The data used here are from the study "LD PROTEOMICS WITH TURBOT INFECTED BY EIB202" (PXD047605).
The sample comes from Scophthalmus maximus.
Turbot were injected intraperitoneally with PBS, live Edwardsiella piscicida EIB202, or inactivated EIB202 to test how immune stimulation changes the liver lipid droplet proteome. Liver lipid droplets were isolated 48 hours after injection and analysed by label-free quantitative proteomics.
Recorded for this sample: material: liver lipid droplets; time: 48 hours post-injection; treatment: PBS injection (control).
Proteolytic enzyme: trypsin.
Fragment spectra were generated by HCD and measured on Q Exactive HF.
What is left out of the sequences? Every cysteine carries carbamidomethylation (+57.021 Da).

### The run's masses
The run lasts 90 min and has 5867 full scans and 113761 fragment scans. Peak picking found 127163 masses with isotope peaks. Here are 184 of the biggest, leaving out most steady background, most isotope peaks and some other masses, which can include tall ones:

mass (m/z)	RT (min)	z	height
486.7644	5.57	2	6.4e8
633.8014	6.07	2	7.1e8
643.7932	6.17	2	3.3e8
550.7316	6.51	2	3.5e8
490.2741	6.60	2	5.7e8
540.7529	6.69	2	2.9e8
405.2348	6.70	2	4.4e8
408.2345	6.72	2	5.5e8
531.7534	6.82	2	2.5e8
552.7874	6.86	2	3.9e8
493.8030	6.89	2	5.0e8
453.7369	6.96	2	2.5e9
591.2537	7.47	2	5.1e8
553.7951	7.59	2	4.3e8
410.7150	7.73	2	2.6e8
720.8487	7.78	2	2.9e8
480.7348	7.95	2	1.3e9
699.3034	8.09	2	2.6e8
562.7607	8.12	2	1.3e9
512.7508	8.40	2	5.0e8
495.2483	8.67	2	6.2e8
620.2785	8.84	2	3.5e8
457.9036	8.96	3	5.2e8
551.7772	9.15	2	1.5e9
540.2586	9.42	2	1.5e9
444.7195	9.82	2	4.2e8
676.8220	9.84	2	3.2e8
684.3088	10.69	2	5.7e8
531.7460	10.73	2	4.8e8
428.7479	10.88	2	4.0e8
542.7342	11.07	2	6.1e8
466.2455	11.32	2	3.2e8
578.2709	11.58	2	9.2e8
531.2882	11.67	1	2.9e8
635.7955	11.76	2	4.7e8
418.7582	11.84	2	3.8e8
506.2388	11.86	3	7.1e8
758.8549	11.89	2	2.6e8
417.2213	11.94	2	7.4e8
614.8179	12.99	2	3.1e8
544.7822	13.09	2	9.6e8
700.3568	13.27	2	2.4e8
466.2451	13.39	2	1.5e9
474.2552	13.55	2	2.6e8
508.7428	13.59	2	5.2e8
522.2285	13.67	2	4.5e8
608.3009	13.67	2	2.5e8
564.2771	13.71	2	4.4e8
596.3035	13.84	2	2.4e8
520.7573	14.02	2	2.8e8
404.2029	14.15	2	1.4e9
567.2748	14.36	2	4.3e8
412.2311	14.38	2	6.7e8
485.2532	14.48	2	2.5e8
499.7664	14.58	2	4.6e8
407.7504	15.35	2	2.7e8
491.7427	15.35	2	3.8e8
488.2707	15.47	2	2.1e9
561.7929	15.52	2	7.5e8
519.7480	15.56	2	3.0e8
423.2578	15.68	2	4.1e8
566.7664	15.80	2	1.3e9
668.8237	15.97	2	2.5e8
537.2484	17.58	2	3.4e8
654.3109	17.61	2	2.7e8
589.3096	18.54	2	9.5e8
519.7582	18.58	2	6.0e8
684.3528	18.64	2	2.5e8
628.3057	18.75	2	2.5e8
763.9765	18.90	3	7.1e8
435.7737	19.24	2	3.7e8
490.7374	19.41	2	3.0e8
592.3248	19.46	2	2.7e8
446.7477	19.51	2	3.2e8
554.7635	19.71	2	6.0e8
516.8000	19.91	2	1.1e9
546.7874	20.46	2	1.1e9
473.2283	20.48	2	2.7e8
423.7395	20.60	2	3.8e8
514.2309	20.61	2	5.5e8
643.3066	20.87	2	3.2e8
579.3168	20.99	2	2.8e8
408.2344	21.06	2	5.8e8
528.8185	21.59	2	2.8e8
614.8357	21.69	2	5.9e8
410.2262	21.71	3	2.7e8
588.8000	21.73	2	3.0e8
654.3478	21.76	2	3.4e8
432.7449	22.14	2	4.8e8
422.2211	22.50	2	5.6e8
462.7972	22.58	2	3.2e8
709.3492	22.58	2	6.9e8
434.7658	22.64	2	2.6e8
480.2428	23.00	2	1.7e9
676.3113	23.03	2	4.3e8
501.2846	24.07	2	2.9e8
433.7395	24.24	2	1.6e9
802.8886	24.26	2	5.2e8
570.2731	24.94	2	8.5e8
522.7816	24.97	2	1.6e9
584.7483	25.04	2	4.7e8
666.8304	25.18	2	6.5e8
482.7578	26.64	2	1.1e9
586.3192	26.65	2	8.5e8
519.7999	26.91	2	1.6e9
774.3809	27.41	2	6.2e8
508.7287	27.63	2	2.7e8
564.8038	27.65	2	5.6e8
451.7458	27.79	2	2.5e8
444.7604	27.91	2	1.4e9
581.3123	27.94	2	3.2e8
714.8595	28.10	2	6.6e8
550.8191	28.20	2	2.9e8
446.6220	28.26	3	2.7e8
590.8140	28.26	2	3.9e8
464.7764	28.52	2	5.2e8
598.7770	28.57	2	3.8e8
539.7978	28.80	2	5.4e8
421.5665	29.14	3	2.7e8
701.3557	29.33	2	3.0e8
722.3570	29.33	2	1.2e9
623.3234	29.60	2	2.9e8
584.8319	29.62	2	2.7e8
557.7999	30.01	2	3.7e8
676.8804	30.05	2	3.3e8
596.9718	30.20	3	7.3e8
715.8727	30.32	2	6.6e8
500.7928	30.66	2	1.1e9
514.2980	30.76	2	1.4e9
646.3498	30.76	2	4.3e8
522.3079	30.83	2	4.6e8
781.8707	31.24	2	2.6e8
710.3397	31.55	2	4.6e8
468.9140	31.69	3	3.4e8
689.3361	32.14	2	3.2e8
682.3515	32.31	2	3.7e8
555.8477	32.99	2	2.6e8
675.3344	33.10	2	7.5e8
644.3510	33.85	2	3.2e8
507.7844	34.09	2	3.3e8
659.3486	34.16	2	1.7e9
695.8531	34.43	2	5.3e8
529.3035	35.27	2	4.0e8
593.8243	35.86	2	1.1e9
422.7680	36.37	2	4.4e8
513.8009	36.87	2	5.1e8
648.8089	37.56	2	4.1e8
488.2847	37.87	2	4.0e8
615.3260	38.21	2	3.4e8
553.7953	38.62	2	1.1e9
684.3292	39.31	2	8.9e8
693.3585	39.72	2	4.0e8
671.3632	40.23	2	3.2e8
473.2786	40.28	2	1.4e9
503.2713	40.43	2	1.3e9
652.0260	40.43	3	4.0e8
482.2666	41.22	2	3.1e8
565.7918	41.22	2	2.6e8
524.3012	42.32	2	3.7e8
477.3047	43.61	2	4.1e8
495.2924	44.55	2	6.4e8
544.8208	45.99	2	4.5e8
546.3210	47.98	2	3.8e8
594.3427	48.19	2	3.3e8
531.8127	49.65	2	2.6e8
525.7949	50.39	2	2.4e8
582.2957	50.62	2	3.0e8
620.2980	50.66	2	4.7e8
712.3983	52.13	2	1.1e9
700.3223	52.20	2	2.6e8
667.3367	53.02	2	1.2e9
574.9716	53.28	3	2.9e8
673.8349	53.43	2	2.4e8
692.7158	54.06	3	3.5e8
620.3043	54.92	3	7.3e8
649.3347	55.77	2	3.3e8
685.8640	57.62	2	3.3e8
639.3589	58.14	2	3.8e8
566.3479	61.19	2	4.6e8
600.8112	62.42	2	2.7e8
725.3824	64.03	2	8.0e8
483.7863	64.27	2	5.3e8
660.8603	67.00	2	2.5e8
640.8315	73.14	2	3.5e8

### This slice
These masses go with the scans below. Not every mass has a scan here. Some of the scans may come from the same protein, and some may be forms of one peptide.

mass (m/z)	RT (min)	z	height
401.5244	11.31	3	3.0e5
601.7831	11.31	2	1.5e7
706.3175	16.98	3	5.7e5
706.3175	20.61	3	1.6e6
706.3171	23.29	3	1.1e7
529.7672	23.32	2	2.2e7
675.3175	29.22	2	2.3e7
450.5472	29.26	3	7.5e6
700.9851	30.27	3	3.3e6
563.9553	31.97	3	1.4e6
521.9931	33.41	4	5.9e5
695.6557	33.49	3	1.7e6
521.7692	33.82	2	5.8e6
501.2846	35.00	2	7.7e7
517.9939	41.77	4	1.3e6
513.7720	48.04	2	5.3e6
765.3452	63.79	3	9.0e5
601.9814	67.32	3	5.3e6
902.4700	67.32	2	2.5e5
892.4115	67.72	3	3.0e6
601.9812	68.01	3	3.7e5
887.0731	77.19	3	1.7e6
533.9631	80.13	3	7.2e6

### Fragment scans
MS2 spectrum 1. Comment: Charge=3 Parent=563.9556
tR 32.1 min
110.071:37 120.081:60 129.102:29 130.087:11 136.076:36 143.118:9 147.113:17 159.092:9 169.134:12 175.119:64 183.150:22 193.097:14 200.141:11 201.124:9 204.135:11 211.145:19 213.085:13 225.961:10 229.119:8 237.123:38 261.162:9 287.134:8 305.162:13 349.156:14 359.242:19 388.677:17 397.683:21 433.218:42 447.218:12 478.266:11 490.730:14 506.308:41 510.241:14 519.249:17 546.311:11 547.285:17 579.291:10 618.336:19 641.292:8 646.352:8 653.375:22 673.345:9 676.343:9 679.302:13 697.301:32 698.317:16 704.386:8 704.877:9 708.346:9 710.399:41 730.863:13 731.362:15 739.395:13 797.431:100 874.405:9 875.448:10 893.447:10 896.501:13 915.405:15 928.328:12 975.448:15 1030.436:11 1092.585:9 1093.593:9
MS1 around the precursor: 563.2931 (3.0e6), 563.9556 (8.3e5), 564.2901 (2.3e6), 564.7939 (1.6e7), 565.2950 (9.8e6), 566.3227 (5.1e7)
Potential peptides:
#1 TYHHTGPVSGFFALR, 99%
Source protein: Alanine--glyoxylate aminotransferase (SMAX5B_005787, A0A2U9BJZ0)
Assigned peaks:
- 110.07: immonium H
- 120.08: immonium F
- 136.08: immonium Y
- 175.12: y1+
- 237.12: a2+
- 349.16: b6++
- 359.24: y3+
- 388.68: b7-H2O++
- 397.68: b7++
- 447.22: b8++
- 490.73: b9++
- 506.31: y4+
- 510.24: b10-H2O++
- 519.25: b10++
- 653.38: y5+
- 679.30: b6-H2O+
- 697.30: b6+
- 710.40: y6+
- 797.43: y7+
- 896.50: y8+

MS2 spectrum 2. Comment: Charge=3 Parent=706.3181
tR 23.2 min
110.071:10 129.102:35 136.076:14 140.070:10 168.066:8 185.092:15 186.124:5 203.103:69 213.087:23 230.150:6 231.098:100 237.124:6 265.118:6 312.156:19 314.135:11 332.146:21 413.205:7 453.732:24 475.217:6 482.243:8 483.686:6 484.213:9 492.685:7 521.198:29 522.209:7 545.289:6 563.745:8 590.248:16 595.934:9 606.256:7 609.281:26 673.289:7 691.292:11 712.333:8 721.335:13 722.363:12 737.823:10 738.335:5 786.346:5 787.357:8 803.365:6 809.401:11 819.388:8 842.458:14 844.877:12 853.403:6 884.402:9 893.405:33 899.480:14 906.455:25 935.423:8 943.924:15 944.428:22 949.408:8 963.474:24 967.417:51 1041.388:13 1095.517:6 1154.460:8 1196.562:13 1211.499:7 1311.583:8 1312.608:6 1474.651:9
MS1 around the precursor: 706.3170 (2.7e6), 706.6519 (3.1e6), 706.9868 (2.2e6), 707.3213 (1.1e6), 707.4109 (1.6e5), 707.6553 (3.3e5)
Potential peptides:
#1 HHQM(diox)EMTGGLGPSIGMVM(ox)R, 15%
#2 HHQMEM(diox)TGGLGPSIGM(ox)VMR, 10%
#3 HHQM(diox)EMTGGLGPSIGM(ox)VMR, 10%
The peaks do not settle the modification site.
Source protein: Alanine--glyoxylate aminotransferase (SMAX5B_005787, A0A2U9BJZ0), if the peptide is right
Assigned peaks under the best match:
- 110.07: immonium H
- 453.73: y8++
- 482.24: y9++
- 483.69: b8-H2O++
- 492.69: b8++
- 521.20: b9++
- 545.29: y5-CH4SO+
- 606.26: b11++
- 609.28: y5+
- 722.36: y6+
- 809.40: y7+
- 842.46: y8-CH4SO+
- 899.48: y9-CH4SO+
- 906.46: y8+
- 963.47: y9+
- 1041.39: b9+
- 1154.46: b10+
- 1211.50: b11+

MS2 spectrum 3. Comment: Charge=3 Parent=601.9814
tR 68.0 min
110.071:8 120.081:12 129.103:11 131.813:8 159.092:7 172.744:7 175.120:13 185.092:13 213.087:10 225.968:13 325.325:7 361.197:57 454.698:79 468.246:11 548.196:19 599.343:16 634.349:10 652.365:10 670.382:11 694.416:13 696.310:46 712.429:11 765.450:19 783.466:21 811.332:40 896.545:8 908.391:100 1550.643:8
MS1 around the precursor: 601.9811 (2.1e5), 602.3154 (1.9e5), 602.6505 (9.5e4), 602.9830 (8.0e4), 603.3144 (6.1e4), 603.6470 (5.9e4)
Potential peptides:
#1 LPSVTTIAIPN(deam)GYDWR, 90%
Source protein: Alanine--glyoxylate aminotransferase (SMAX5B_005787, A0A2U9BJZ0)
Assigned peaks:
- 159.09: immonium W
- 175.12: y1+
- 185.09: PS internal
- 213.09: PN(deam) internal
- 361.20: y2+
- 454.70: y7++
- 548.20: PN(deam)GYD internal
- 599.34: b6+
- 694.42: b7-H2O+
- 696.31: y5+
- 712.43: b7+
- 765.45: b8-H2O+
- 783.47: b8+
- 811.33: y6+
- 896.55: b9+
- 908.39: y7+

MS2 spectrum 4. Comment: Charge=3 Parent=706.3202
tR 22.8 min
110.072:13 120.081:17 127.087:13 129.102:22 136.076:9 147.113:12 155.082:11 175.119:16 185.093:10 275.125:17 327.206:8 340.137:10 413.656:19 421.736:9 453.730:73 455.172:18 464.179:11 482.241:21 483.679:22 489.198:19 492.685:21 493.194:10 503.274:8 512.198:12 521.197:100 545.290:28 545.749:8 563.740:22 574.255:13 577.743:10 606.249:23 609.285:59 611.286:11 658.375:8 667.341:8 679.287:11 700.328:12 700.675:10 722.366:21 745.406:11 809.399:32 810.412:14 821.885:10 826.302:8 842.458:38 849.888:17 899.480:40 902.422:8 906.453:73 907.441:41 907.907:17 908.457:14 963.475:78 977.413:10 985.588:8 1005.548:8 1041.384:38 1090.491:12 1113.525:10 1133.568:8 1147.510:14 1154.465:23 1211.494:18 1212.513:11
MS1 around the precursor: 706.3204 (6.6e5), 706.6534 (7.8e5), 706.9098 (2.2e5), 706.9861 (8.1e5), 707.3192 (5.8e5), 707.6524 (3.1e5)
Potential peptides:
#1 HHQM(diox)EMTGGLGPSIGMVM(ox)R, 35%
#2 HHQMEM(diox)TGGLGPSIGM(ox)VMR, 25%
#3 HHQM(diox)EMTGGLGPSIGM(ox)VMR, 25%
The peaks do not settle the modification site.
Source protein: Alanine--glyoxylate aminotransferase (SMAX5B_005787, A0A2U9BJZ0)
Assigned peaks under the best match:
- 110.07: immonium H
- 127.09: GP-CO internal
- 155.08: GP internal
- 175.12: y1+
- 185.09: PS internal
- 275.13: b2+
- 413.66: b6++
- 453.73: y8++
- 455.17: b7-H2O++
- 464.18: b7++
- 482.24: y9++
- 483.68: b8-H2O++
- 492.69: b8++
- 521.20: b9++
- 577.74: b10++
- 606.25: b11++
- 609.29: y5+
- 658.38: y6-CH4SO+
- 722.37: y6+
- 745.41: y7-CH4SO+
- 809.40: y7+
- 826.30: b6+
- 842.46: y8-CH4SO+
- 899.48: y9-CH4SO+
- 906.45: y8+
- 963.48: y9+
- 1041.38: b9+
- 1133.57: y11+
- 1154.47: b10+
- 1211.49: b11+

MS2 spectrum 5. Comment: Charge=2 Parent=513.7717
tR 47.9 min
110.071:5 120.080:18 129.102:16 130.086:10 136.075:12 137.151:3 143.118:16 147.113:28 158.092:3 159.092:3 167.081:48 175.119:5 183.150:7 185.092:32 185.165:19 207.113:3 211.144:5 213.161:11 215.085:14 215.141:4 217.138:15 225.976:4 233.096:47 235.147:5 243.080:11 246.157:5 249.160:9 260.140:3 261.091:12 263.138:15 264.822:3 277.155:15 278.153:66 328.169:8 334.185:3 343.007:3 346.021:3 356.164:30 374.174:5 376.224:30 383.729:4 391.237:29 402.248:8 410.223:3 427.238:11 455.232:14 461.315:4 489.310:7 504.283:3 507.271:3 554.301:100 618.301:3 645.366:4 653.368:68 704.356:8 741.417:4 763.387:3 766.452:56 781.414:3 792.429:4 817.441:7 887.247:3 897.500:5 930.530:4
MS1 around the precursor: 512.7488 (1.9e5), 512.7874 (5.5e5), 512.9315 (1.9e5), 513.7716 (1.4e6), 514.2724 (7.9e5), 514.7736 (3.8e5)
Potential peptides:
#1 EMLVYIMK, 99%
Source protein: Alanine--glyoxylate aminotransferase (SMAX5B_005787, A0A2U9BJZ0)
Assigned peaks:
- 129.10: y1-H2O+
- 130.09: y1-NH3+
- 136.08: immonium Y
- 147.11: y1+
- 185.17: LV-CO internal
- 213.16: LV internal
- 233.10: a2+
- 243.08: b2-H2O+
- 249.16: YI-CO internal
- 261.09: b2+
- 263.14: VY internal
- 277.16: YI internal
- 278.15: y2+
- 356.16: b3-H2O+
- 374.17: b3+
- 376.22: LVY internal
- 383.73: y6++
- 391.24: y3+
- 455.23: b4-H2O+
- 489.31: LVYI internal
- 554.30: y4+
- 618.30: b5-H2O+
- 653.37: y5+
- 766.45: y6+
- 897.50: y7+

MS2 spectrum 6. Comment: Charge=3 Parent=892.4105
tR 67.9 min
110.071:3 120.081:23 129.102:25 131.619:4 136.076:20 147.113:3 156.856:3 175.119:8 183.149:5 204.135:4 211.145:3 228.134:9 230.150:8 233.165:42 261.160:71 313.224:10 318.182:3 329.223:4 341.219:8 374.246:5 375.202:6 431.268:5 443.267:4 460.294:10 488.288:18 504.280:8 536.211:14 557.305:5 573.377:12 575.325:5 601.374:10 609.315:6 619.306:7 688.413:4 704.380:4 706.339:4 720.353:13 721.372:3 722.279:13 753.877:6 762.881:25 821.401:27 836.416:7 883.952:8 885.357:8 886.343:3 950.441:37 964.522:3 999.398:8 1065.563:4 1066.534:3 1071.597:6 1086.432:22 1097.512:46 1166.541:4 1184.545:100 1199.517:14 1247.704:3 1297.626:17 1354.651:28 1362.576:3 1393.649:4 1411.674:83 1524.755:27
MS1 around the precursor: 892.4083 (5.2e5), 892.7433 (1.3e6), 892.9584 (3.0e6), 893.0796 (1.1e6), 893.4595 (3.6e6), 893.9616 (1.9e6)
Potential peptides:
#1 TKPISYLFDM(ox)TYLSNYWGCDGK, 99%
Source protein: Alanine--glyoxylate aminotransferase (SMAX5B_005787, A0A2U9BJZ0)
Assigned peaks:
- 120.08: immonium F
- 129.10: y1-H2O+
- 136.08: immonium Y
- 147.11: y1+
- 204.14: y2+
- 230.15: b2+
- 536.21: y5+
- 885.36: y7+
- 999.40: y8+
- 1065.56: b9+
- 1086.43: y9+
- 1199.52: y10+
- 1362.58: y11+

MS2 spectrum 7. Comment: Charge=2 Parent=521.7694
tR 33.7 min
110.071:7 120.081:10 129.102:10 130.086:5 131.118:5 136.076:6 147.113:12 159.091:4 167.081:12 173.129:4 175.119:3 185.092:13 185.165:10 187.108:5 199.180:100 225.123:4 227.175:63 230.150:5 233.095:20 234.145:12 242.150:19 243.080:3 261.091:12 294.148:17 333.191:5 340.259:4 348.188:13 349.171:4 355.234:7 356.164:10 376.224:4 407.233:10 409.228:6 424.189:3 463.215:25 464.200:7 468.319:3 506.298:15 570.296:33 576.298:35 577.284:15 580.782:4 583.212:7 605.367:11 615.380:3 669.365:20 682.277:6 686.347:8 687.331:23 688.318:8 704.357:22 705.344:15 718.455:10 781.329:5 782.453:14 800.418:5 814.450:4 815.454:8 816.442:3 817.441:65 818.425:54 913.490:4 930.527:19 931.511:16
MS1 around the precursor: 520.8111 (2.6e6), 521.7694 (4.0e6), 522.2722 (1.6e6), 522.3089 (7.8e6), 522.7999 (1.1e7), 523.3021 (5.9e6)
Relative to scan 5, this peptide measures about 16.00 Da heavier. The peaks in common include that scan's b2+ and y1+. Moved by the same mass: that scan's y2+ to 294.15, y3+ to 407.23, y4+ to 570.30, y5+ to 669.37, y6+ to 782.45.
Potential peptides:
#1 EMLVYIM(ox)K, 99%
Source protein: Alanine--glyoxylate aminotransferase (SMAX5B_005787, A0A2U9BJZ0)
Assigned peaks:
- 129.10: y1-H2O+
- 130.09: y1-NH3+
- 136.08: immonium Y
- 147.11: y1+
- 230.15: y2-CH4SO+
- 233.10: a2+
- 243.08: b2-H2O+
- 261.09: b2+
- 294.15: y2+
- 356.16: b3-H2O+
- 407.23: y3+
- 506.30: y4-CH4SO+
- 570.30: y4+
- 605.37: y5-CH4SO+
- 669.37: y5+
- 718.46: y6-CH4SO+
- 782.45: y6+
- 913.49: y7+

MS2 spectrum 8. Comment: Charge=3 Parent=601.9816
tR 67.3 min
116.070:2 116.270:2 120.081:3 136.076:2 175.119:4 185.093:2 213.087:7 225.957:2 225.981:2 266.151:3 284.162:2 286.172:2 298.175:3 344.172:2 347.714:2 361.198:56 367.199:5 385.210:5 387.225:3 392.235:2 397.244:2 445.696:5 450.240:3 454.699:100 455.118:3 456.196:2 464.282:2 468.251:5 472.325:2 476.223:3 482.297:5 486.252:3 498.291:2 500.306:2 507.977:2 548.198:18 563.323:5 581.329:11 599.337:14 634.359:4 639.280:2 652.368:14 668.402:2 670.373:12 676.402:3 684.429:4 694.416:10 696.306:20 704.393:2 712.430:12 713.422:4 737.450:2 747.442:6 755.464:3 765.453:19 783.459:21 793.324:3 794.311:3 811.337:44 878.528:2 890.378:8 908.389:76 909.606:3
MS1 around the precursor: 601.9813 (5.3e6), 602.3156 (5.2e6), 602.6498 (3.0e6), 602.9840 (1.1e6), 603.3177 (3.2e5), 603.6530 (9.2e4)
Same precursor as scan 3. Recurring here: scan 3's b7+, b8+, y1+, y2+, y5+, y6+, y7+ and y7++.
Potential peptides:
#1 LPSVTTIAIPN(deam)GYDWR, 90%
Source protein: Alanine--glyoxylate aminotransferase (SMAX5B_005787, A0A2U9BJZ0)
Assigned peaks:
- 136.08: immonium Y
- 175.12: y1+
- 185.09: PS internal
- 213.09: PN(deam) internal
- 266.15: PSV-H2O internal
- 284.16: PSV internal
- 298.18: b3+
- 344.17: y2-NH3+
- 361.20: y2+
- 385.21: PSVT internal
- 387.23: TTIA internal
- 397.24: b4+
- 445.70: y7-H2O++
- 454.70: y7++
- 476.22: y3+
- 486.25: PSVTT internal
- 498.29: b5+
- 548.20: PN(deam)GYD internal
- 581.33: b6-H2O+
- 599.34: b6+
- 639.28: y4+
- 684.43: a7+
- 694.42: b7-H2O+
- 696.31: y5+
- 712.43: b7+
- 755.46: a8+
- 765.45: b8-H2O+
- 783.46: b8+
- 793.32: y6-H2O+
- 794.31: y6-NH3+
- 811.34: y6+
- 878.53: b9-H2O+
- 890.38: y7-H2O+
- 908.39: y7+

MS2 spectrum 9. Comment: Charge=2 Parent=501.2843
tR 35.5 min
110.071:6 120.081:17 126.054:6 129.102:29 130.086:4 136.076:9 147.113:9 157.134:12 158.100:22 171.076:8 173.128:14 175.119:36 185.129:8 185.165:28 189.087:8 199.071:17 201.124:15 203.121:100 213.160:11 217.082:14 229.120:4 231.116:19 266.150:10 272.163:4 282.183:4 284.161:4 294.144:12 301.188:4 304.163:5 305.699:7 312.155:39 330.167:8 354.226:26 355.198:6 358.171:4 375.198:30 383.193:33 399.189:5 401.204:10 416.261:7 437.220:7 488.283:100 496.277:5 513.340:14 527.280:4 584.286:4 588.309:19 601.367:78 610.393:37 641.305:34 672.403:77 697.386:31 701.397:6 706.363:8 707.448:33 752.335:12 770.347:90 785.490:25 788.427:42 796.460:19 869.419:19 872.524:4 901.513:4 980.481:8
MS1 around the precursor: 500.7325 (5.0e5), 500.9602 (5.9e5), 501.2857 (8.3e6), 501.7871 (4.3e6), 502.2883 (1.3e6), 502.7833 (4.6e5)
Potential peptides:
#1 ESLAILAER, 99%
Source protein: Alanine--glyoxylate aminotransferase (SMAX5B_005787, A0A2U9BJZ0)
Assigned peaks:
- 175.12: y1+
- 189.09: a2+
- 199.07: b2-H2O+
- 217.08: b2+
- 272.16: SLA internal
- 301.19: y5++
- 304.16: y2+
- 312.16: b3-H2O+
- 330.17: b3+
- 358.17: y3-NH3+
- 375.20: y3+
- 383.19: b4-H2O+
- 401.20: b4+
- 488.28: y4+
- 496.28: b5-H2O+
- 601.37: y5+
- 672.40: y6+
- 785.49: y7+
- 872.52: y8+
Another precursor seems to contribute: VGLKPSDVPPPLGVK, charge 3, m/z 501.64; its peaks: y1+ 147.11, y5+ 513.34, y6+ 610.39, b7+ 697.39, y7+ 707.45, b8+ 796.46

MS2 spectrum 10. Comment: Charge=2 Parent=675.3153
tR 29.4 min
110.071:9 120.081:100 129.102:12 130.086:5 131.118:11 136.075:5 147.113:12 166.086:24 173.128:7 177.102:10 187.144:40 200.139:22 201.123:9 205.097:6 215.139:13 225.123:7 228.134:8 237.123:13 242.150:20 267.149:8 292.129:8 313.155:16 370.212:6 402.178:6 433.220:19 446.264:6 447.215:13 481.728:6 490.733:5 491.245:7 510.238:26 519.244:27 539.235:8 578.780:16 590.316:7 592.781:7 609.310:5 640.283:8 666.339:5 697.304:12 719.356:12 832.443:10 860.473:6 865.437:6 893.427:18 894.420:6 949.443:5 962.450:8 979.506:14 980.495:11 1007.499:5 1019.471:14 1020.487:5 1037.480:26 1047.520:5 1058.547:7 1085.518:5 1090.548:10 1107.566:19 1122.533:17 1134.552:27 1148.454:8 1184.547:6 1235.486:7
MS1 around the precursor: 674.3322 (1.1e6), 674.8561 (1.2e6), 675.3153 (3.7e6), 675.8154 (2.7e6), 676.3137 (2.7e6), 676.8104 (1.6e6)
Against scan 1, this peptide measures about 340.23 Da lighter. Recurring here: that scan's b6+, b8++, b9++ and b10++. Shifted by that mass: that scan's y5+ to 313.16 (y2+ here).
Potential peptides:
#1 TYHHTGPVSGFF, 99%
Source protein: Alanine--glyoxylate aminotransferase (SMAX5B_005787, A0A2U9BJZ0)
Assigned peaks:
- 110.07: immonium H
- 120.08: immonium F
- 136.08: immonium Y
- 166.09: y1+
- 177.10: GF-CO internal
- 205.10: GF internal
- 237.12: a2+
- 292.13: SGF internal
- 313.16: y2+
- 402.18: b3+
- 447.22: b8++
- 481.73: b9-H2O++
- 490.73: b9++
- 510.24: b10-H2O++
- 519.24: b10++
- 539.24: b4+
- 592.78: b11++
- 640.28: b5+
- 697.30: b6+
- 865.44: a8+
- 893.43: b8+
- 962.45: b9-H2O+
- 1019.47: b10-H2O+
- 1037.48: b10+
- 1085.52: y10+
- 1184.55: b11+

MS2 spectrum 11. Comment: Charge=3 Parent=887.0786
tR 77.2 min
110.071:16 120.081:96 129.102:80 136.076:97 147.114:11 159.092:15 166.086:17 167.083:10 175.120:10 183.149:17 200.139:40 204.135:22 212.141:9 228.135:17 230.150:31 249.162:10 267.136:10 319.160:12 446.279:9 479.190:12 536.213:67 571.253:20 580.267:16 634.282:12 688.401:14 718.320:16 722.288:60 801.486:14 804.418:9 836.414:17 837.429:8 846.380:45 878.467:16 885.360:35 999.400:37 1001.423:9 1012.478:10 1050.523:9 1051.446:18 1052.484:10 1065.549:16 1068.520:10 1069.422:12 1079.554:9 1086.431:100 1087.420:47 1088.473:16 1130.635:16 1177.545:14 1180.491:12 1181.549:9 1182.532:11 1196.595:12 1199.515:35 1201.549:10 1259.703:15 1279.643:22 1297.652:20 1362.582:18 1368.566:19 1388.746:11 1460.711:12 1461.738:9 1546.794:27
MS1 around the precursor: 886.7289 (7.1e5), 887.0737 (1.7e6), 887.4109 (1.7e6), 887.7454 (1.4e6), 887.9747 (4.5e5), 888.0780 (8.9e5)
Against scan 6, the neutral mass is about 16.00 Da lighter. Recurring here: scan 6's y1+, y2+, y5+, y7+, y8+, y9+, y10+ and y11+.
Potential peptides:
#1 TKPISYLFDMTYLSNYWGCDGK, 99%
Source protein: Alanine--glyoxylate aminotransferase (SMAX5B_005787, A0A2U9BJZ0)
Assigned peaks:
- 120.08: immonium F
- 129.10: y1-H2O+
- 136.08: immonium Y
- 147.11: y1+
- 159.09: immonium W
- 204.14: y2+
- 212.14: b2-H2O+
- 230.15: b2+
- 319.16: y3+
- 479.19: y4+
- 536.21: y5+
- 722.29: y6+
- 885.36: y7+
- 999.40: y8+
- 1065.55: b9+
- 1086.43: y9+
- 1196.60: b10+
- 1199.52: y10+
- 1279.64: b11-H2O+
- 1297.65: b11+
- 1362.58: y11+
- 1460.71: b12+

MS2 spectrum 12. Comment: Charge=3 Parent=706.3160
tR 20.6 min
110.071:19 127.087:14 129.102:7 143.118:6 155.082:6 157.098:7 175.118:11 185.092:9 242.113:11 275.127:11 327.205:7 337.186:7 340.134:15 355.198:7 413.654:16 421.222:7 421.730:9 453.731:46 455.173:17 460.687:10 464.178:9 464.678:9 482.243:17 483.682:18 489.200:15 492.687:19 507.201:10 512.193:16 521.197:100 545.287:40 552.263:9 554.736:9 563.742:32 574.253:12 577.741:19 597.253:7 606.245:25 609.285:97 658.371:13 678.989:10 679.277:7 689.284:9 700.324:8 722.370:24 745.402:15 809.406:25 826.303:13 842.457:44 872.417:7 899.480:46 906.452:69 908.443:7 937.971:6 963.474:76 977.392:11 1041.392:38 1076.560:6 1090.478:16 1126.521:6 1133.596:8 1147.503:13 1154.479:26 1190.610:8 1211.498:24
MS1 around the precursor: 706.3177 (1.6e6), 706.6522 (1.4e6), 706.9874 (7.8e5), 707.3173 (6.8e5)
Potential peptides:
#1 HHQM(diox)EMTGGLGPSIGMVM(ox)R, 50%
#2 HHQMEM(diox)TGGLGPSIGMVM(ox)R, 35%
The peaks do not settle the modification site.
Source protein: Alanine--glyoxylate aminotransferase (SMAX5B_005787, A0A2U9BJZ0)
Assigned peaks under the best match:
- 110.07: immonium H
- 127.09: GP-CO internal
- 155.08: GP internal
- 157.10: PS-CO internal
- 175.12: y1+
- 185.09: PS internal
- 242.11: GPS internal
- 275.13: b2+
- 355.20: LGPS internal
- 413.65: b6++
- 421.22: y3+
- 421.73: y8-CH4SO++
- 453.73: y8++
- 455.17: b7-H2O++
- 464.18: b7++
- 464.68: b7++ isotope
- 482.24: y9++
- 483.68: b8-H2O++
- 492.69: b8++
- 512.19: b9-H2O++
- 521.20: b9++
- 545.29: y5-CH4SO+
- 552.26: y4+
- 577.74: b10++
- 597.25: b11-H2O++
- 606.25: b11++
- 609.29: y5+
- 658.37: y6-CH4SO+
- 689.28: b13-H2O++
- 700.32: parent-H2O+++
- 722.37: y6+
- 745.40: y7-CH4SO+
- 809.41: y7+
- 826.30: b6+
- 842.46: y8-CH4SO+
- 899.48: y9-CH4SO+
- 906.45: y8+
- 963.47: y9+
- 1041.39: b9+
- 1076.56: y10+
- 1133.60: y11+
- 1154.48: b10+
- 1190.61: y12+
- 1211.50: b11+

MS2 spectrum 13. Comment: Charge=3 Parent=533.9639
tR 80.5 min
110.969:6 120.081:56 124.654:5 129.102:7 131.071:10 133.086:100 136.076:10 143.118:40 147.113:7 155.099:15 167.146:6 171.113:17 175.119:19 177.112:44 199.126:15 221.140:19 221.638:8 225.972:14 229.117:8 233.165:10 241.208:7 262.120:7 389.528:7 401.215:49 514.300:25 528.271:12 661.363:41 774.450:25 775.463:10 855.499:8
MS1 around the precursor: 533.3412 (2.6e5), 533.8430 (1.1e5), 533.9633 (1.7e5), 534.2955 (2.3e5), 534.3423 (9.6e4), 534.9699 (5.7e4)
Potential peptides:
#1 GLEDLGLQLFIPER, 99%
Source protein: Alanine--glyoxylate aminotransferase (SMAX5B_005787, A0A2U9BJZ0)
Assigned peaks:
- 120.08: immonium F
- 143.12: a2+
- 171.11: b2+
- 175.12: y1+
- 229.12: DL internal
- 401.22: y3+
- 514.30: y4+
- 528.27: b5+
- 661.36: y5+
- 774.45: y6+

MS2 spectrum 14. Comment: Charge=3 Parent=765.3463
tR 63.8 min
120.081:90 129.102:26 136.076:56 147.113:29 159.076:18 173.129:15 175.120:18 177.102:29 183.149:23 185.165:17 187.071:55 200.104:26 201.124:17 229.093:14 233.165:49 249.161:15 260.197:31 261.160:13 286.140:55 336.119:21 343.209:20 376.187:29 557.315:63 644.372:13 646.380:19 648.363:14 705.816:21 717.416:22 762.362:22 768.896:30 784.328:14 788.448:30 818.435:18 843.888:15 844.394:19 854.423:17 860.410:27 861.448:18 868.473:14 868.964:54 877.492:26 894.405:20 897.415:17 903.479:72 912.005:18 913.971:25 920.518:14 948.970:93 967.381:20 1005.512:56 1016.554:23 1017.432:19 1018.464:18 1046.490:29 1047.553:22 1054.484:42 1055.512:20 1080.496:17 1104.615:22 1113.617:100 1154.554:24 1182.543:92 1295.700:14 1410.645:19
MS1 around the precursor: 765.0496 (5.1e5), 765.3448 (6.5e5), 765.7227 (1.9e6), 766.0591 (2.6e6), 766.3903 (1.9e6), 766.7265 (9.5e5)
Potential peptides:
#1 LFDMTYLSNYWGCDGKPAR, 99%
Source protein: Alanine--glyoxylate aminotransferase (SMAX5B_005787, A0A2U9BJZ0)
Assigned peaks:
- 120.08: immonium F
- 136.08: immonium Y
- 175.12: y1+
- 233.17: a2+
- 261.16: b2+
- 343.21: y3+
- 376.19: b3+
- 705.82: y12++
- 762.36: y13++
- 843.89: y14++
- 844.39: y14++ isotope
- 860.41: y8+
- 894.41: y15++
- 1017.43: y17++
- 1046.49: y9+
- 1410.65: y12+

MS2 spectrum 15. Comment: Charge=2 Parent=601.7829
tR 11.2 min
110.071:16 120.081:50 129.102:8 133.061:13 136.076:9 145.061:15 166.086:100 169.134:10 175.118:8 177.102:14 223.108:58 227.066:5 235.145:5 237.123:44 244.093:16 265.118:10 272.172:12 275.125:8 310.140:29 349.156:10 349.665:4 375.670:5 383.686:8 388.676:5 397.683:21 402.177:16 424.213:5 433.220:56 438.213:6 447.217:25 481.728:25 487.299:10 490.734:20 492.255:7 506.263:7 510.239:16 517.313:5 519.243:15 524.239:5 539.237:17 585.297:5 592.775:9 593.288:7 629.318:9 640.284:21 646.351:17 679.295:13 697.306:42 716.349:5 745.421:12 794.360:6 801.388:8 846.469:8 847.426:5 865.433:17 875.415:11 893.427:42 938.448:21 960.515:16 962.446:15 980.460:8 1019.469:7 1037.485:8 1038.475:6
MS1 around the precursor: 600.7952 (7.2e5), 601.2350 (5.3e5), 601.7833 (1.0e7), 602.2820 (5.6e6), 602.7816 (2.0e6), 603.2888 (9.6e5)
Against scan 10, the neutral mass is about 147.06 Da lighter. Recurring here: that scan's b5+, b6+, b8+, b8++, b9++, b10+, b10++ and y1+. Shifted by that mass: scan 10's y10+ to 938.45 (y9+ here).
Potential peptides:
#1 TYHHTGPVSGF, 99%
Source protein: Alanine--glyoxylate aminotransferase (SMAX5B_005787, A0A2U9BJZ0)
Assigned peaks:
- 110.07: immonium H
- 120.08: immonium F
- 136.08: immonium Y
- 145.06: SG internal
- 166.09: y1+
- 223.11: y2+
- 237.12: a2+
- 265.12: b2+
- 275.13: HH internal
- 310.14: y3+
- 349.16: b6++
- 388.68: b7-H2O++
- 397.68: b7++
- 402.18: b3+
- 438.21: b8-H2O++
- 447.22: b8++
- 481.73: b9-H2O++
- 490.73: b9++
- 506.26: y5+
- 510.24: b10-H2O++
- 519.24: b10++
- 539.24: b4+
- 592.78: parent-H2O++
- 640.28: b5+
- 679.30: b6-H2O+
- 697.31: b6+
- 794.36: b7+
- 801.39: y8+
- 865.43: a8+
- 875.42: b8-H2O+
- 893.43: b8+
- 938.45: y9+
- 962.45: b9-H2O+
- 980.46: b9+
- 1019.47: b10-H2O+
- 1037.49: b10+

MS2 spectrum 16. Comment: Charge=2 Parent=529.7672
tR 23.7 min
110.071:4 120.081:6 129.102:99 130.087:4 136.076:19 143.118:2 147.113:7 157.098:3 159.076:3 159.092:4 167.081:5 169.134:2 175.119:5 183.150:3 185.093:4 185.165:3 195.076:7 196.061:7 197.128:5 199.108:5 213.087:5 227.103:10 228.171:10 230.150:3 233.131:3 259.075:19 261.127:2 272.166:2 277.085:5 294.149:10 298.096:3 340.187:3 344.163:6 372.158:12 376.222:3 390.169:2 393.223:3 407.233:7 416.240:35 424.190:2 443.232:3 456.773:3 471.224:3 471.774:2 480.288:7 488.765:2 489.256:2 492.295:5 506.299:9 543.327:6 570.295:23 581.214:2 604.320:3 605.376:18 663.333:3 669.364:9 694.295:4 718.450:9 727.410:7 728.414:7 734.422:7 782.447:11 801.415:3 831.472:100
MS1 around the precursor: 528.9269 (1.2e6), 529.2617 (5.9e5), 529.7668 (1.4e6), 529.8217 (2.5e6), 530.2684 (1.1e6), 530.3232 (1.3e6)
Compared with scan 7, this peptide measures about 16.00 Da heavier. Recurring here: that scan's y1+, y2+, y3+, y4+, y5+ and y6+. Shifted by that mass: scan 7's b2+ to 277.09.
Potential peptides:
#1 EM(ox)LVYIM(ox)K, 99%
Source protein: Alanine--glyoxylate aminotransferase (SMAX5B_005787, A0A2U9BJZ0)
Assigned peaks:
- 129.10: y1-H2O+
- 130.09: y1-NH3+
- 136.08: immonium Y
- 147.11: y1+
- 213.09: b2-CH4SO+
- 230.15: y2-CH4SO+
- 259.08: b2-H2O+
- 277.09: b2+
- 294.15: y2+
- 372.16: b3-H2O+
- 376.22: LVY internal
- 390.17: b3+
- 407.23: y3+
- 424.19: YIM(ox) internal
- 471.22: b4-H2O+
- 506.30: y4-CH4SO+
- 570.30: y4+
- 669.36: y5+
- 718.45: y6-CH4SO+
- 782.45: y6+

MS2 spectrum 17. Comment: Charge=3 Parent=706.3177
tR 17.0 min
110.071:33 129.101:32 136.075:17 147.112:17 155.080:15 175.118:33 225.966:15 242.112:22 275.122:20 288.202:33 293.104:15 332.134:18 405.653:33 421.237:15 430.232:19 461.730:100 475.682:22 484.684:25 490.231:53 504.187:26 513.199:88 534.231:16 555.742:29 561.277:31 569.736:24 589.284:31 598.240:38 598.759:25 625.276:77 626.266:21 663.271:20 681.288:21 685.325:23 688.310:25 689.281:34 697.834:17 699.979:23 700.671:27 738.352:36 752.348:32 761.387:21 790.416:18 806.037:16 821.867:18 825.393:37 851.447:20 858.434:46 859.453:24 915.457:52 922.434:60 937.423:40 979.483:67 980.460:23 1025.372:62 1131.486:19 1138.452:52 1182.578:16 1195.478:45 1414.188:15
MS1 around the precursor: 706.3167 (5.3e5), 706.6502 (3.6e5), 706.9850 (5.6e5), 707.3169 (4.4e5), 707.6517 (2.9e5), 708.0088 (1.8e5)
Potential peptides:
#1 HHQMEM(ox)TGGLGPSIGMVM(diox)R, 50%
#2 HHQMEM(ox)TGGLGPSIGM(diox)VMR, 35%
The peaks do not settle the modification site.
Source protein: Alanine--glyoxylate aminotransferase (SMAX5B_005787, A0A2U9BJZ0)
Assigned peaks under the best match:
- 110.07: immonium H
- 155.08: GP internal
- 175.12: y1+
- 242.11: GPS internal
- 275.12: b2+
- 332.13: b5++
- 405.65: b6++
- 461.73: y8++
- 475.68: b8-H2O++
- 484.68: b8++
- 490.23: y9++
- 504.19: b9-H2O++
- 513.20: b9++
- 534.23: b4+
- 569.74: b10++
- 598.24: b11++
- 625.28: y5+
- 663.27: b5+
- 681.29: b13-H2O++
- 738.35: y6+
- 825.39: y7+
- 922.43: y8+
- 979.48: y9+
- 1025.37: b9+
- 1138.45: b10+
- 1195.48: b11+

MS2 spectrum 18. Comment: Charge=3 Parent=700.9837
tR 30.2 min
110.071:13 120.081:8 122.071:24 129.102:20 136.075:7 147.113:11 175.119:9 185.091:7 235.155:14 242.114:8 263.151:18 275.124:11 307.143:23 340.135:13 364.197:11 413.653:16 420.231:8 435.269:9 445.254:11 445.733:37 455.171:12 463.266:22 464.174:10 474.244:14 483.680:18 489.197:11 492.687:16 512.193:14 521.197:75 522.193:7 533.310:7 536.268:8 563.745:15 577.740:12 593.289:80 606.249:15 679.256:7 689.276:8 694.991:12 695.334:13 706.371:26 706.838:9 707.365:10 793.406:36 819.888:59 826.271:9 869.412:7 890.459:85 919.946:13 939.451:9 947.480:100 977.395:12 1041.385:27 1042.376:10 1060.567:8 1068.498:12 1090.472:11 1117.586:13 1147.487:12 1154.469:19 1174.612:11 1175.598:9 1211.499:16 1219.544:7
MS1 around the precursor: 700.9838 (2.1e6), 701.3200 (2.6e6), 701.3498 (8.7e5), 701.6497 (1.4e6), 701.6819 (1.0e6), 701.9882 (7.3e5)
Potential peptides:
#1 HHQM(ox)EM(ox)TGGLGPSIGMVMR, 99%
Source protein: Alanine--glyoxylate aminotransferase (SMAX5B_005787, A0A2U9BJZ0)
Assigned peaks:
- 110.07: immonium H
- 175.12: y1+
- 185.09: PS internal
- 242.11: GPS internal
- 275.12: b2+
- 340.14: b5++
- 413.65: b6++
- 445.73: y8++
- 455.17: b7-H2O++
- 464.17: b7++
- 474.24: y9++
- 483.68: b8-H2O++
- 492.69: b8++
- 512.19: b9-H2O++
- 521.20: b9++
- 536.27: y4+
- 577.74: b10++
- 593.29: y5+
- 606.25: b11++
- 679.26: b5+
- 706.37: y6+
- 793.41: y7+
- 890.46: y8+
- 947.48: y9+
- 977.40: b9-CH4SO+
- 1041.39: b9+
- 1060.57: y10+
- 1090.47: b10-CH4SO+
- 1117.59: y11+
- 1154.47: b10+
- 1174.61: y12+
- 1211.50: b11+

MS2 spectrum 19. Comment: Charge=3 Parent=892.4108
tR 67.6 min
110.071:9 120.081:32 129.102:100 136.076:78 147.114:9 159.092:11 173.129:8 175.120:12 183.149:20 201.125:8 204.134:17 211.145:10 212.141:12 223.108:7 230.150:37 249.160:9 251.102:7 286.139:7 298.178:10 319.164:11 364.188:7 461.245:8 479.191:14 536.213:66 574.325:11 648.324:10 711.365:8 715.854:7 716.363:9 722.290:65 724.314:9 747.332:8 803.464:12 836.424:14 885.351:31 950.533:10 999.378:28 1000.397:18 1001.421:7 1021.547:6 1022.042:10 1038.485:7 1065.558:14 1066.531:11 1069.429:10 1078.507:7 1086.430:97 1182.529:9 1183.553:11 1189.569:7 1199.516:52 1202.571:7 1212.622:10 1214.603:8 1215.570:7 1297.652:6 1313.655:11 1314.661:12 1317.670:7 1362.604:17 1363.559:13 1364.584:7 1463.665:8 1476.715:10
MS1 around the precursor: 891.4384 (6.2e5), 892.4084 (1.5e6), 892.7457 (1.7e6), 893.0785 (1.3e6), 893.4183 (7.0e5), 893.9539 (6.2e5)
The same precursor as scan 6 and at about the same time. The peaks in common include scan 6's b2+, b9+, y1+, y2+, y5+, y7+, y9+ and y10+.
Potential peptides:
#1 TKPISYLFDM(ox)TYLSNYWGCDGK, 99%
Source protein: Alanine--glyoxylate aminotransferase (SMAX5B_005787, A0A2U9BJZ0)
Assigned peaks:
- 120.08: immonium F
- 129.10: y1-H2O+
- 136.08: immonium Y
- 147.11: y1+
- 159.09: immonium W
- 173.13: IS-CO internal
- 183.15: PI-CO internal
- 201.13: IS internal
- 204.13: y2+
- 211.15: PI internal
- 212.14: b2-H2O+
- 223.11: SY-CO internal
- 230.15: b2+
- 251.10: SY internal
- 298.18: PIS internal
- 319.16: y3+
- 364.19: ISY internal
- 479.19: y4+
- 536.21: y5+
- 574.33: PISYL internal
- 648.32: b11-H2O++
- 722.29: y6+
- 803.46: b7+
- 885.35: y7+
- 950.53: b8+
- 1065.56: b9+
- 1086.43: y9+
- 1199.52: y10+
- 1313.66: b11+
- 1314.66: b11+ isotope
- 1476.72: b12+

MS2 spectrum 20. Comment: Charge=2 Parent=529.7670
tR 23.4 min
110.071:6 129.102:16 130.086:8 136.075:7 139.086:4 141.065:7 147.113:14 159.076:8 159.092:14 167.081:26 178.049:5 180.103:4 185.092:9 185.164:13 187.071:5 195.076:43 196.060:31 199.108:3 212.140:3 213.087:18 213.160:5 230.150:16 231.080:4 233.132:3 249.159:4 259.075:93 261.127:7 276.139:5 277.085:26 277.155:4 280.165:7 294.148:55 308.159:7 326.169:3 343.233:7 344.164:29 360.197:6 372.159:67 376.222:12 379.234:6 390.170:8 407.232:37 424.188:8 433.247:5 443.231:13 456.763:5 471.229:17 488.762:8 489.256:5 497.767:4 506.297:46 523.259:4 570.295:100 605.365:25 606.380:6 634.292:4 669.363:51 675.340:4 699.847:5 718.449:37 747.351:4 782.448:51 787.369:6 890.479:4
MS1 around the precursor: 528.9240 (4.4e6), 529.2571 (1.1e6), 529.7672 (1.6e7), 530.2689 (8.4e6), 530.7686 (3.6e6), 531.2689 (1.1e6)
Same precursor as scan 16 and at about the same time. The peaks in common include that scan's b2+, b3+, y1+, y2+, y3+, y4+, y5+ and y6+.
Potential peptides:
#1 EM(ox)LVYIM(ox)K, 99%
Source protein: Alanine--glyoxylate aminotransferase (SMAX5B_005787, A0A2U9BJZ0)
Assigned peaks:
- 129.10: y1-H2O+
- 130.09: y1-NH3+
- 136.08: immonium Y
- 147.11: y1+
- 185.16: LV-CO internal
- 213.09: b2-CH4SO+
- 213.16: LV internal
- 230.15: y2-CH4SO+
- 233.13: M(ox)L-CO internal
- 249.16: YI-CO internal
- 259.08: b2-H2O+
- 261.13: M(ox)L internal
- 276.14: y2-H2O+
- 277.09: b2+
- 277.16: YI internal
- 294.15: y2+
- 326.17: b3-CH4SO+
- 343.23: y3-CH4SO+
- 360.20: M(ox)LV internal
- 372.16: b3-H2O+
- 376.22: LVY internal
- 390.17: b3+
- 407.23: y3+
- 424.19: YIM(ox) internal
- 471.23: b4-H2O+
- 497.77: parent-CH4SO++
- 506.30: y4-CH4SO+
- 523.26: M(ox)LVY internal
- 570.30: y4+
- 605.37: y5-CH4SO+
- 634.29: b5-H2O+
- 669.36: y5+
- 718.45: y6-CH4SO+
- 782.45: y6+

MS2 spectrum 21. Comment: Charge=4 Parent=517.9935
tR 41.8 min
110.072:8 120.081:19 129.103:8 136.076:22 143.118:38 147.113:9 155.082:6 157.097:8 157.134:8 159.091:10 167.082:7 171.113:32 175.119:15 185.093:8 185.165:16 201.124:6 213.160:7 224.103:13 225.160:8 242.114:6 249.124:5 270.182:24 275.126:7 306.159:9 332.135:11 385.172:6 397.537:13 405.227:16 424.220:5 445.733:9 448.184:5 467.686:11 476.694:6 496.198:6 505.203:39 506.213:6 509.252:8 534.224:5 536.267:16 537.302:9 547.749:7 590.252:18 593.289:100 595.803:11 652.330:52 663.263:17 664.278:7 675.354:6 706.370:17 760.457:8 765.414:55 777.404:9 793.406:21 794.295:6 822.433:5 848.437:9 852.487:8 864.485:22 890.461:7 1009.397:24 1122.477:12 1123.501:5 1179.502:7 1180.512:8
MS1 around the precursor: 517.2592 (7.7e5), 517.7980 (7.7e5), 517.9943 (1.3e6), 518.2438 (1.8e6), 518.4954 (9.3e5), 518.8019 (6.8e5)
Against scan 18, this peptide measures about 31.98 Da lighter. The peaks in common include scan 18's b2+, y1+, y4+, y5+, y6+, y7+, y8+ and y8++. Shifted by that mass, divided by the ion's charge: scan 18's b7++ to 448.18, b8++ to 476.69, b9+ to 1009.40, b9++ to 505.20, b10+ to 1122.48.
Potential peptides:
#1 HHQMEMTGGLGPSIGMVMR, 99%
Source protein: Alanine--glyoxylate aminotransferase (SMAX5B_005787, A0A2U9BJZ0)
Assigned peaks:
- 110.07: immonium H
- 143.12: GL-CO internal
- 155.08: GP internal
- 157.10: PS-CO internal
- 167.08: PS-H2O internal
- 171.11: GL internal
- 175.12: y1+
- 185.09: PS internal
- 201.12: SI internal
- 224.10: GPS-H2O internal
- 242.11: GPS internal
- 275.13: b2+
- 306.16: y2+
- 332.14: b5++
- 385.17: b3-H2O+
- 405.23: y3+
- 445.73: y8++
- 448.18: b7++
- 467.69: b8-H2O++
- 476.69: b8++
- 496.20: b9-H2O++
- 505.20: b9++
- 534.22: b4+
- 536.27: y4+
- 590.25: b11++
- 593.29: y5+
- 663.26: b5+
- 706.37: y6+
- 793.41: y7+
- 794.30: b6+
- 890.46: y8+
- 1009.40: b9+
- 1122.48: b10+
- 1179.50: b11+
- 1180.51: b11+ isotope

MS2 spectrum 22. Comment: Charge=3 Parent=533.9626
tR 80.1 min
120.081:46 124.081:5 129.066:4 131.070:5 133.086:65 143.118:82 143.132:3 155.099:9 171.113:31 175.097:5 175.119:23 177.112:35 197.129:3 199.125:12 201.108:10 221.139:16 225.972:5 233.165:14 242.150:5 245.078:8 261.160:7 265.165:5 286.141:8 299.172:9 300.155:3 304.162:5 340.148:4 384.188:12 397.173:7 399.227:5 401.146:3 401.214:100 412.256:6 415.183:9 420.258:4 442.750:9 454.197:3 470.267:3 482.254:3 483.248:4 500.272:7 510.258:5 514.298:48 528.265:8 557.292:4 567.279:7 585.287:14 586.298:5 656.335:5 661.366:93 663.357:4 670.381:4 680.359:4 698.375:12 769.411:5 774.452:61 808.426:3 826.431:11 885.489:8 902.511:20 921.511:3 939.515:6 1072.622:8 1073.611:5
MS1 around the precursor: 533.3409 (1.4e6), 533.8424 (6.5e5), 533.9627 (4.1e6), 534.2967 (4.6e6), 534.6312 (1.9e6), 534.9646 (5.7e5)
Same precursor as scan 13 and at about the same time. The peaks in common include that scan's b2+, b5+, y1+, y3+, y4+, y5+ and y6+.
Potential peptides:
#1 GLEDLGLQLFIPER, 99%
Source protein: Alanine--glyoxylate aminotransferase (SMAX5B_005787, A0A2U9BJZ0)
Assigned peaks:
- 120.08: immonium F
- 143.12: a2+
- 171.11: b2+
- 175.12: y1+
- 201.11: y3++
- 233.17: LF-CO internal
- 242.15: LQ internal
- 245.08: ED internal
- 261.16: LF internal
- 286.14: DLG internal
- 299.17: GLQ internal
- 300.16: b3+
- 304.16: y2+
- 384.19: y3-NH3+
- 397.17: b4-H2O+
- 399.23: DLGL internal
- 401.21: y3+
- 412.26: LGLQ internal
- 415.18: b4+
- 442.75: y7-H2O++
- 500.27: a5+
- 510.26: b5-H2O+
- 514.30: y4+
- 528.27: b5+
- 557.29: a6+
- 567.28: b6-H2O+
- 585.29: b6+
- 661.37: y5+
- 670.38: a7+
- 680.36: b7-H2O+
- 698.38: b7+
- 774.45: y6+
- 808.43: b8-H2O+
- 826.43: b8+
- 885.49: y7-NH3+
- 902.51: y7+
- 921.51: b9-H2O+
- 939.52: b9+
- 1072.62: y9+

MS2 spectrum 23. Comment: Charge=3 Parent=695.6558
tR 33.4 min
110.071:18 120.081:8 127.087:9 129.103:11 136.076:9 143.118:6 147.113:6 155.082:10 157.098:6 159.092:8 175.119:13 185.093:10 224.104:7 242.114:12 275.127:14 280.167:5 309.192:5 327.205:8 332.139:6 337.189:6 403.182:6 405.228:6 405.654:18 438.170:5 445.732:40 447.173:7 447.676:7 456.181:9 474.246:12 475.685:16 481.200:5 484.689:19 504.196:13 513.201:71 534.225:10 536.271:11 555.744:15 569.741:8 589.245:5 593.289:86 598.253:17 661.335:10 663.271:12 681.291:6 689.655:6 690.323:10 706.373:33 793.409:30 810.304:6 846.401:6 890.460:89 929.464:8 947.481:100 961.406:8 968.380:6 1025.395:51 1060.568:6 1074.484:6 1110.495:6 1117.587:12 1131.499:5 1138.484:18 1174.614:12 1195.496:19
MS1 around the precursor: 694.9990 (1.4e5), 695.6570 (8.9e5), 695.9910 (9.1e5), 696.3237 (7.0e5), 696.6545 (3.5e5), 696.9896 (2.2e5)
Against scan 18, this peptide measures about 15.98 Da lighter. The peaks in common include that scan's y7+, y8+, y8++, y9+, y9++, y10+, y11+ and y12+. Shifted by that mass, divided by the ion's charge: that scan's b5+ to 663.27, b5++ to 332.14, b6++ to 405.65, b7++ to 456.18, b8++ to 484.69.
Potential peptides:
#1 HHQMEM(ox)TGGLGPSIGMVMR, 98%
Source protein: Alanine--glyoxylate aminotransferase (SMAX5B_005787, A0A2U9BJZ0)
Assigned peaks:
- 110.07: immonium H
- 127.09: GP-CO internal
- 155.08: GP internal
- 157.10: PS-CO internal
- 175.12: y1+
- 185.09: PS internal
- 224.10: GPS-H2O internal
- 242.11: GPS internal
- 275.13: b2+
- 332.14: b5++
- 403.18: b3+
- 405.23: y3+
- 405.65: b6++
- 445.73: y8++
- 447.17: b7-H2O++
- 447.68: b7-H2O++ isotope
- 456.18: b7++
- 474.25: y9++
- 475.69: b8-H2O++
- 484.69: b8++
- 504.20: b9-H2O++
- 513.20: b9++
- 534.23: b4+
- 536.27: y4+
- 569.74: b10++
- 589.25: b11-H2O++
- 593.29: y5+
- 598.25: b11++
- 663.27: b5+
- 681.29: b13-H2O++
- 689.66: parent-H2O+++
- 706.37: y6+
- 793.41: y7+
- 810.30: b6+
- 890.46: y8+
- 929.46: y9-H2O+
- 947.48: y9+
- 968.38: b8+
- 1025.40: b9+
- 1060.57: y10+
- 1074.48: b10-CH4SO+
- 1117.59: y11+
- 1131.50: b11-CH4SO+
- 1138.48: b10+
- 1174.61: y12+
- 1195.50: b11+

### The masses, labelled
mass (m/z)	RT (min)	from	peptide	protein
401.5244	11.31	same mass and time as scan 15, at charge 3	TYHHTGPVSGF	Alanine--glyoxylate aminotransferase (A0A2U9BJZ0)
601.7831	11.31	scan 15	TYHHTGPVSGF	Alanine--glyoxylate aminotransferase (A0A2U9BJZ0)
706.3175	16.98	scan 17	HHQMEM(ox)TGGLGPSIGMVM(diox)R (site uncertain)	Alanine--glyoxylate aminotransferase (A0A2U9BJZ0)
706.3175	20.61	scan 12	HHQM(diox)EMTGGLGPSIGMVM(ox)R (site uncertain)	Alanine--glyoxylate aminotransferase (A0A2U9BJZ0)
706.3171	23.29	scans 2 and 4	HHQM(diox)EMTGGLGPSIGMVM(ox)R (site uncertain)	Alanine--glyoxylate aminotransferase (A0A2U9BJZ0)
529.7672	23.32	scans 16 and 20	EM(ox)LVYIM(ox)K	Alanine--glyoxylate aminotransferase (A0A2U9BJZ0)
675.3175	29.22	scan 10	TYHHTGPVSGFF	Alanine--glyoxylate aminotransferase (A0A2U9BJZ0)
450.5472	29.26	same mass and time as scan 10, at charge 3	TYHHTGPVSGFF	Alanine--glyoxylate aminotransferase (A0A2U9BJZ0)
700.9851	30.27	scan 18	HHQM(ox)EM(ox)TGGLGPSIGMVMR	Alanine--glyoxylate aminotransferase (A0A2U9BJZ0)
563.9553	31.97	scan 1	TYHHTGPVSGFFALR	Alanine--glyoxylate aminotransferase (A0A2U9BJZ0)
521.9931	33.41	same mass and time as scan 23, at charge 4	HHQMEM(ox)TGGLGPSIGMVMR	Alanine--glyoxylate aminotransferase (A0A2U9BJZ0)
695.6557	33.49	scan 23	HHQMEM(ox)TGGLGPSIGMVMR	Alanine--glyoxylate aminotransferase (A0A2U9BJZ0)
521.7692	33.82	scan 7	EMLVYIM(ox)K	Alanine--glyoxylate aminotransferase (A0A2U9BJZ0)
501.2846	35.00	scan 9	ESLAILAER	Alanine--glyoxylate aminotransferase (A0A2U9BJZ0)
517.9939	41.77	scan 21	HHQMEMTGGLGPSIGMVMR	Alanine--glyoxylate aminotransferase (A0A2U9BJZ0)
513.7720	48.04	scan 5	EMLVYIMK	Alanine--glyoxylate aminotransferase (A0A2U9BJZ0)
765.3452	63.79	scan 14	LFDMTYLSNYWGCDGKPAR	Alanine--glyoxylate aminotransferase (A0A2U9BJZ0)
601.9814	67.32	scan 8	LPSVTTIAIPN(deam)GYDWR	Alanine--glyoxylate aminotransferase (A0A2U9BJZ0)
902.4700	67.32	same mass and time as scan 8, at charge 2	LPSVTTIAIPN(deam)GYDWR	Alanine--glyoxylate aminotransferase (A0A2U9BJZ0)
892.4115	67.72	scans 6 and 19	TKPISYLFDM(ox)TYLSNYWGCDGK	Alanine--glyoxylate aminotransferase (A0A2U9BJZ0)
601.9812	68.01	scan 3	LPSVTTIAIPN(deam)GYDWR	Alanine--glyoxylate aminotransferase (A0A2U9BJZ0)
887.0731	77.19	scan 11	TKPISYLFDMTYLSNYWGCDGK	Alanine--glyoxylate aminotransferase (A0A2U9BJZ0)
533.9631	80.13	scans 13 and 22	GLEDLGLQLFIPER	Alanine--glyoxylate aminotransferase (A0A2U9BJZ0)

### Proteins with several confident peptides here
- Scans 1, 3, 4, 5, 6, 7, 8, 9, 10, 11, 12, 13, 14, 15, 16, 17, 18, 19, 20, 21, 22 and 23: 10 peptides of Alanine--glyoxylate aminotransferase (SMAX5B_005787, A0A2U9BJZ0). These scans cover residues 291-339, 358-371 and 375-417 of its 449 residues. Scan 2 may belong here too.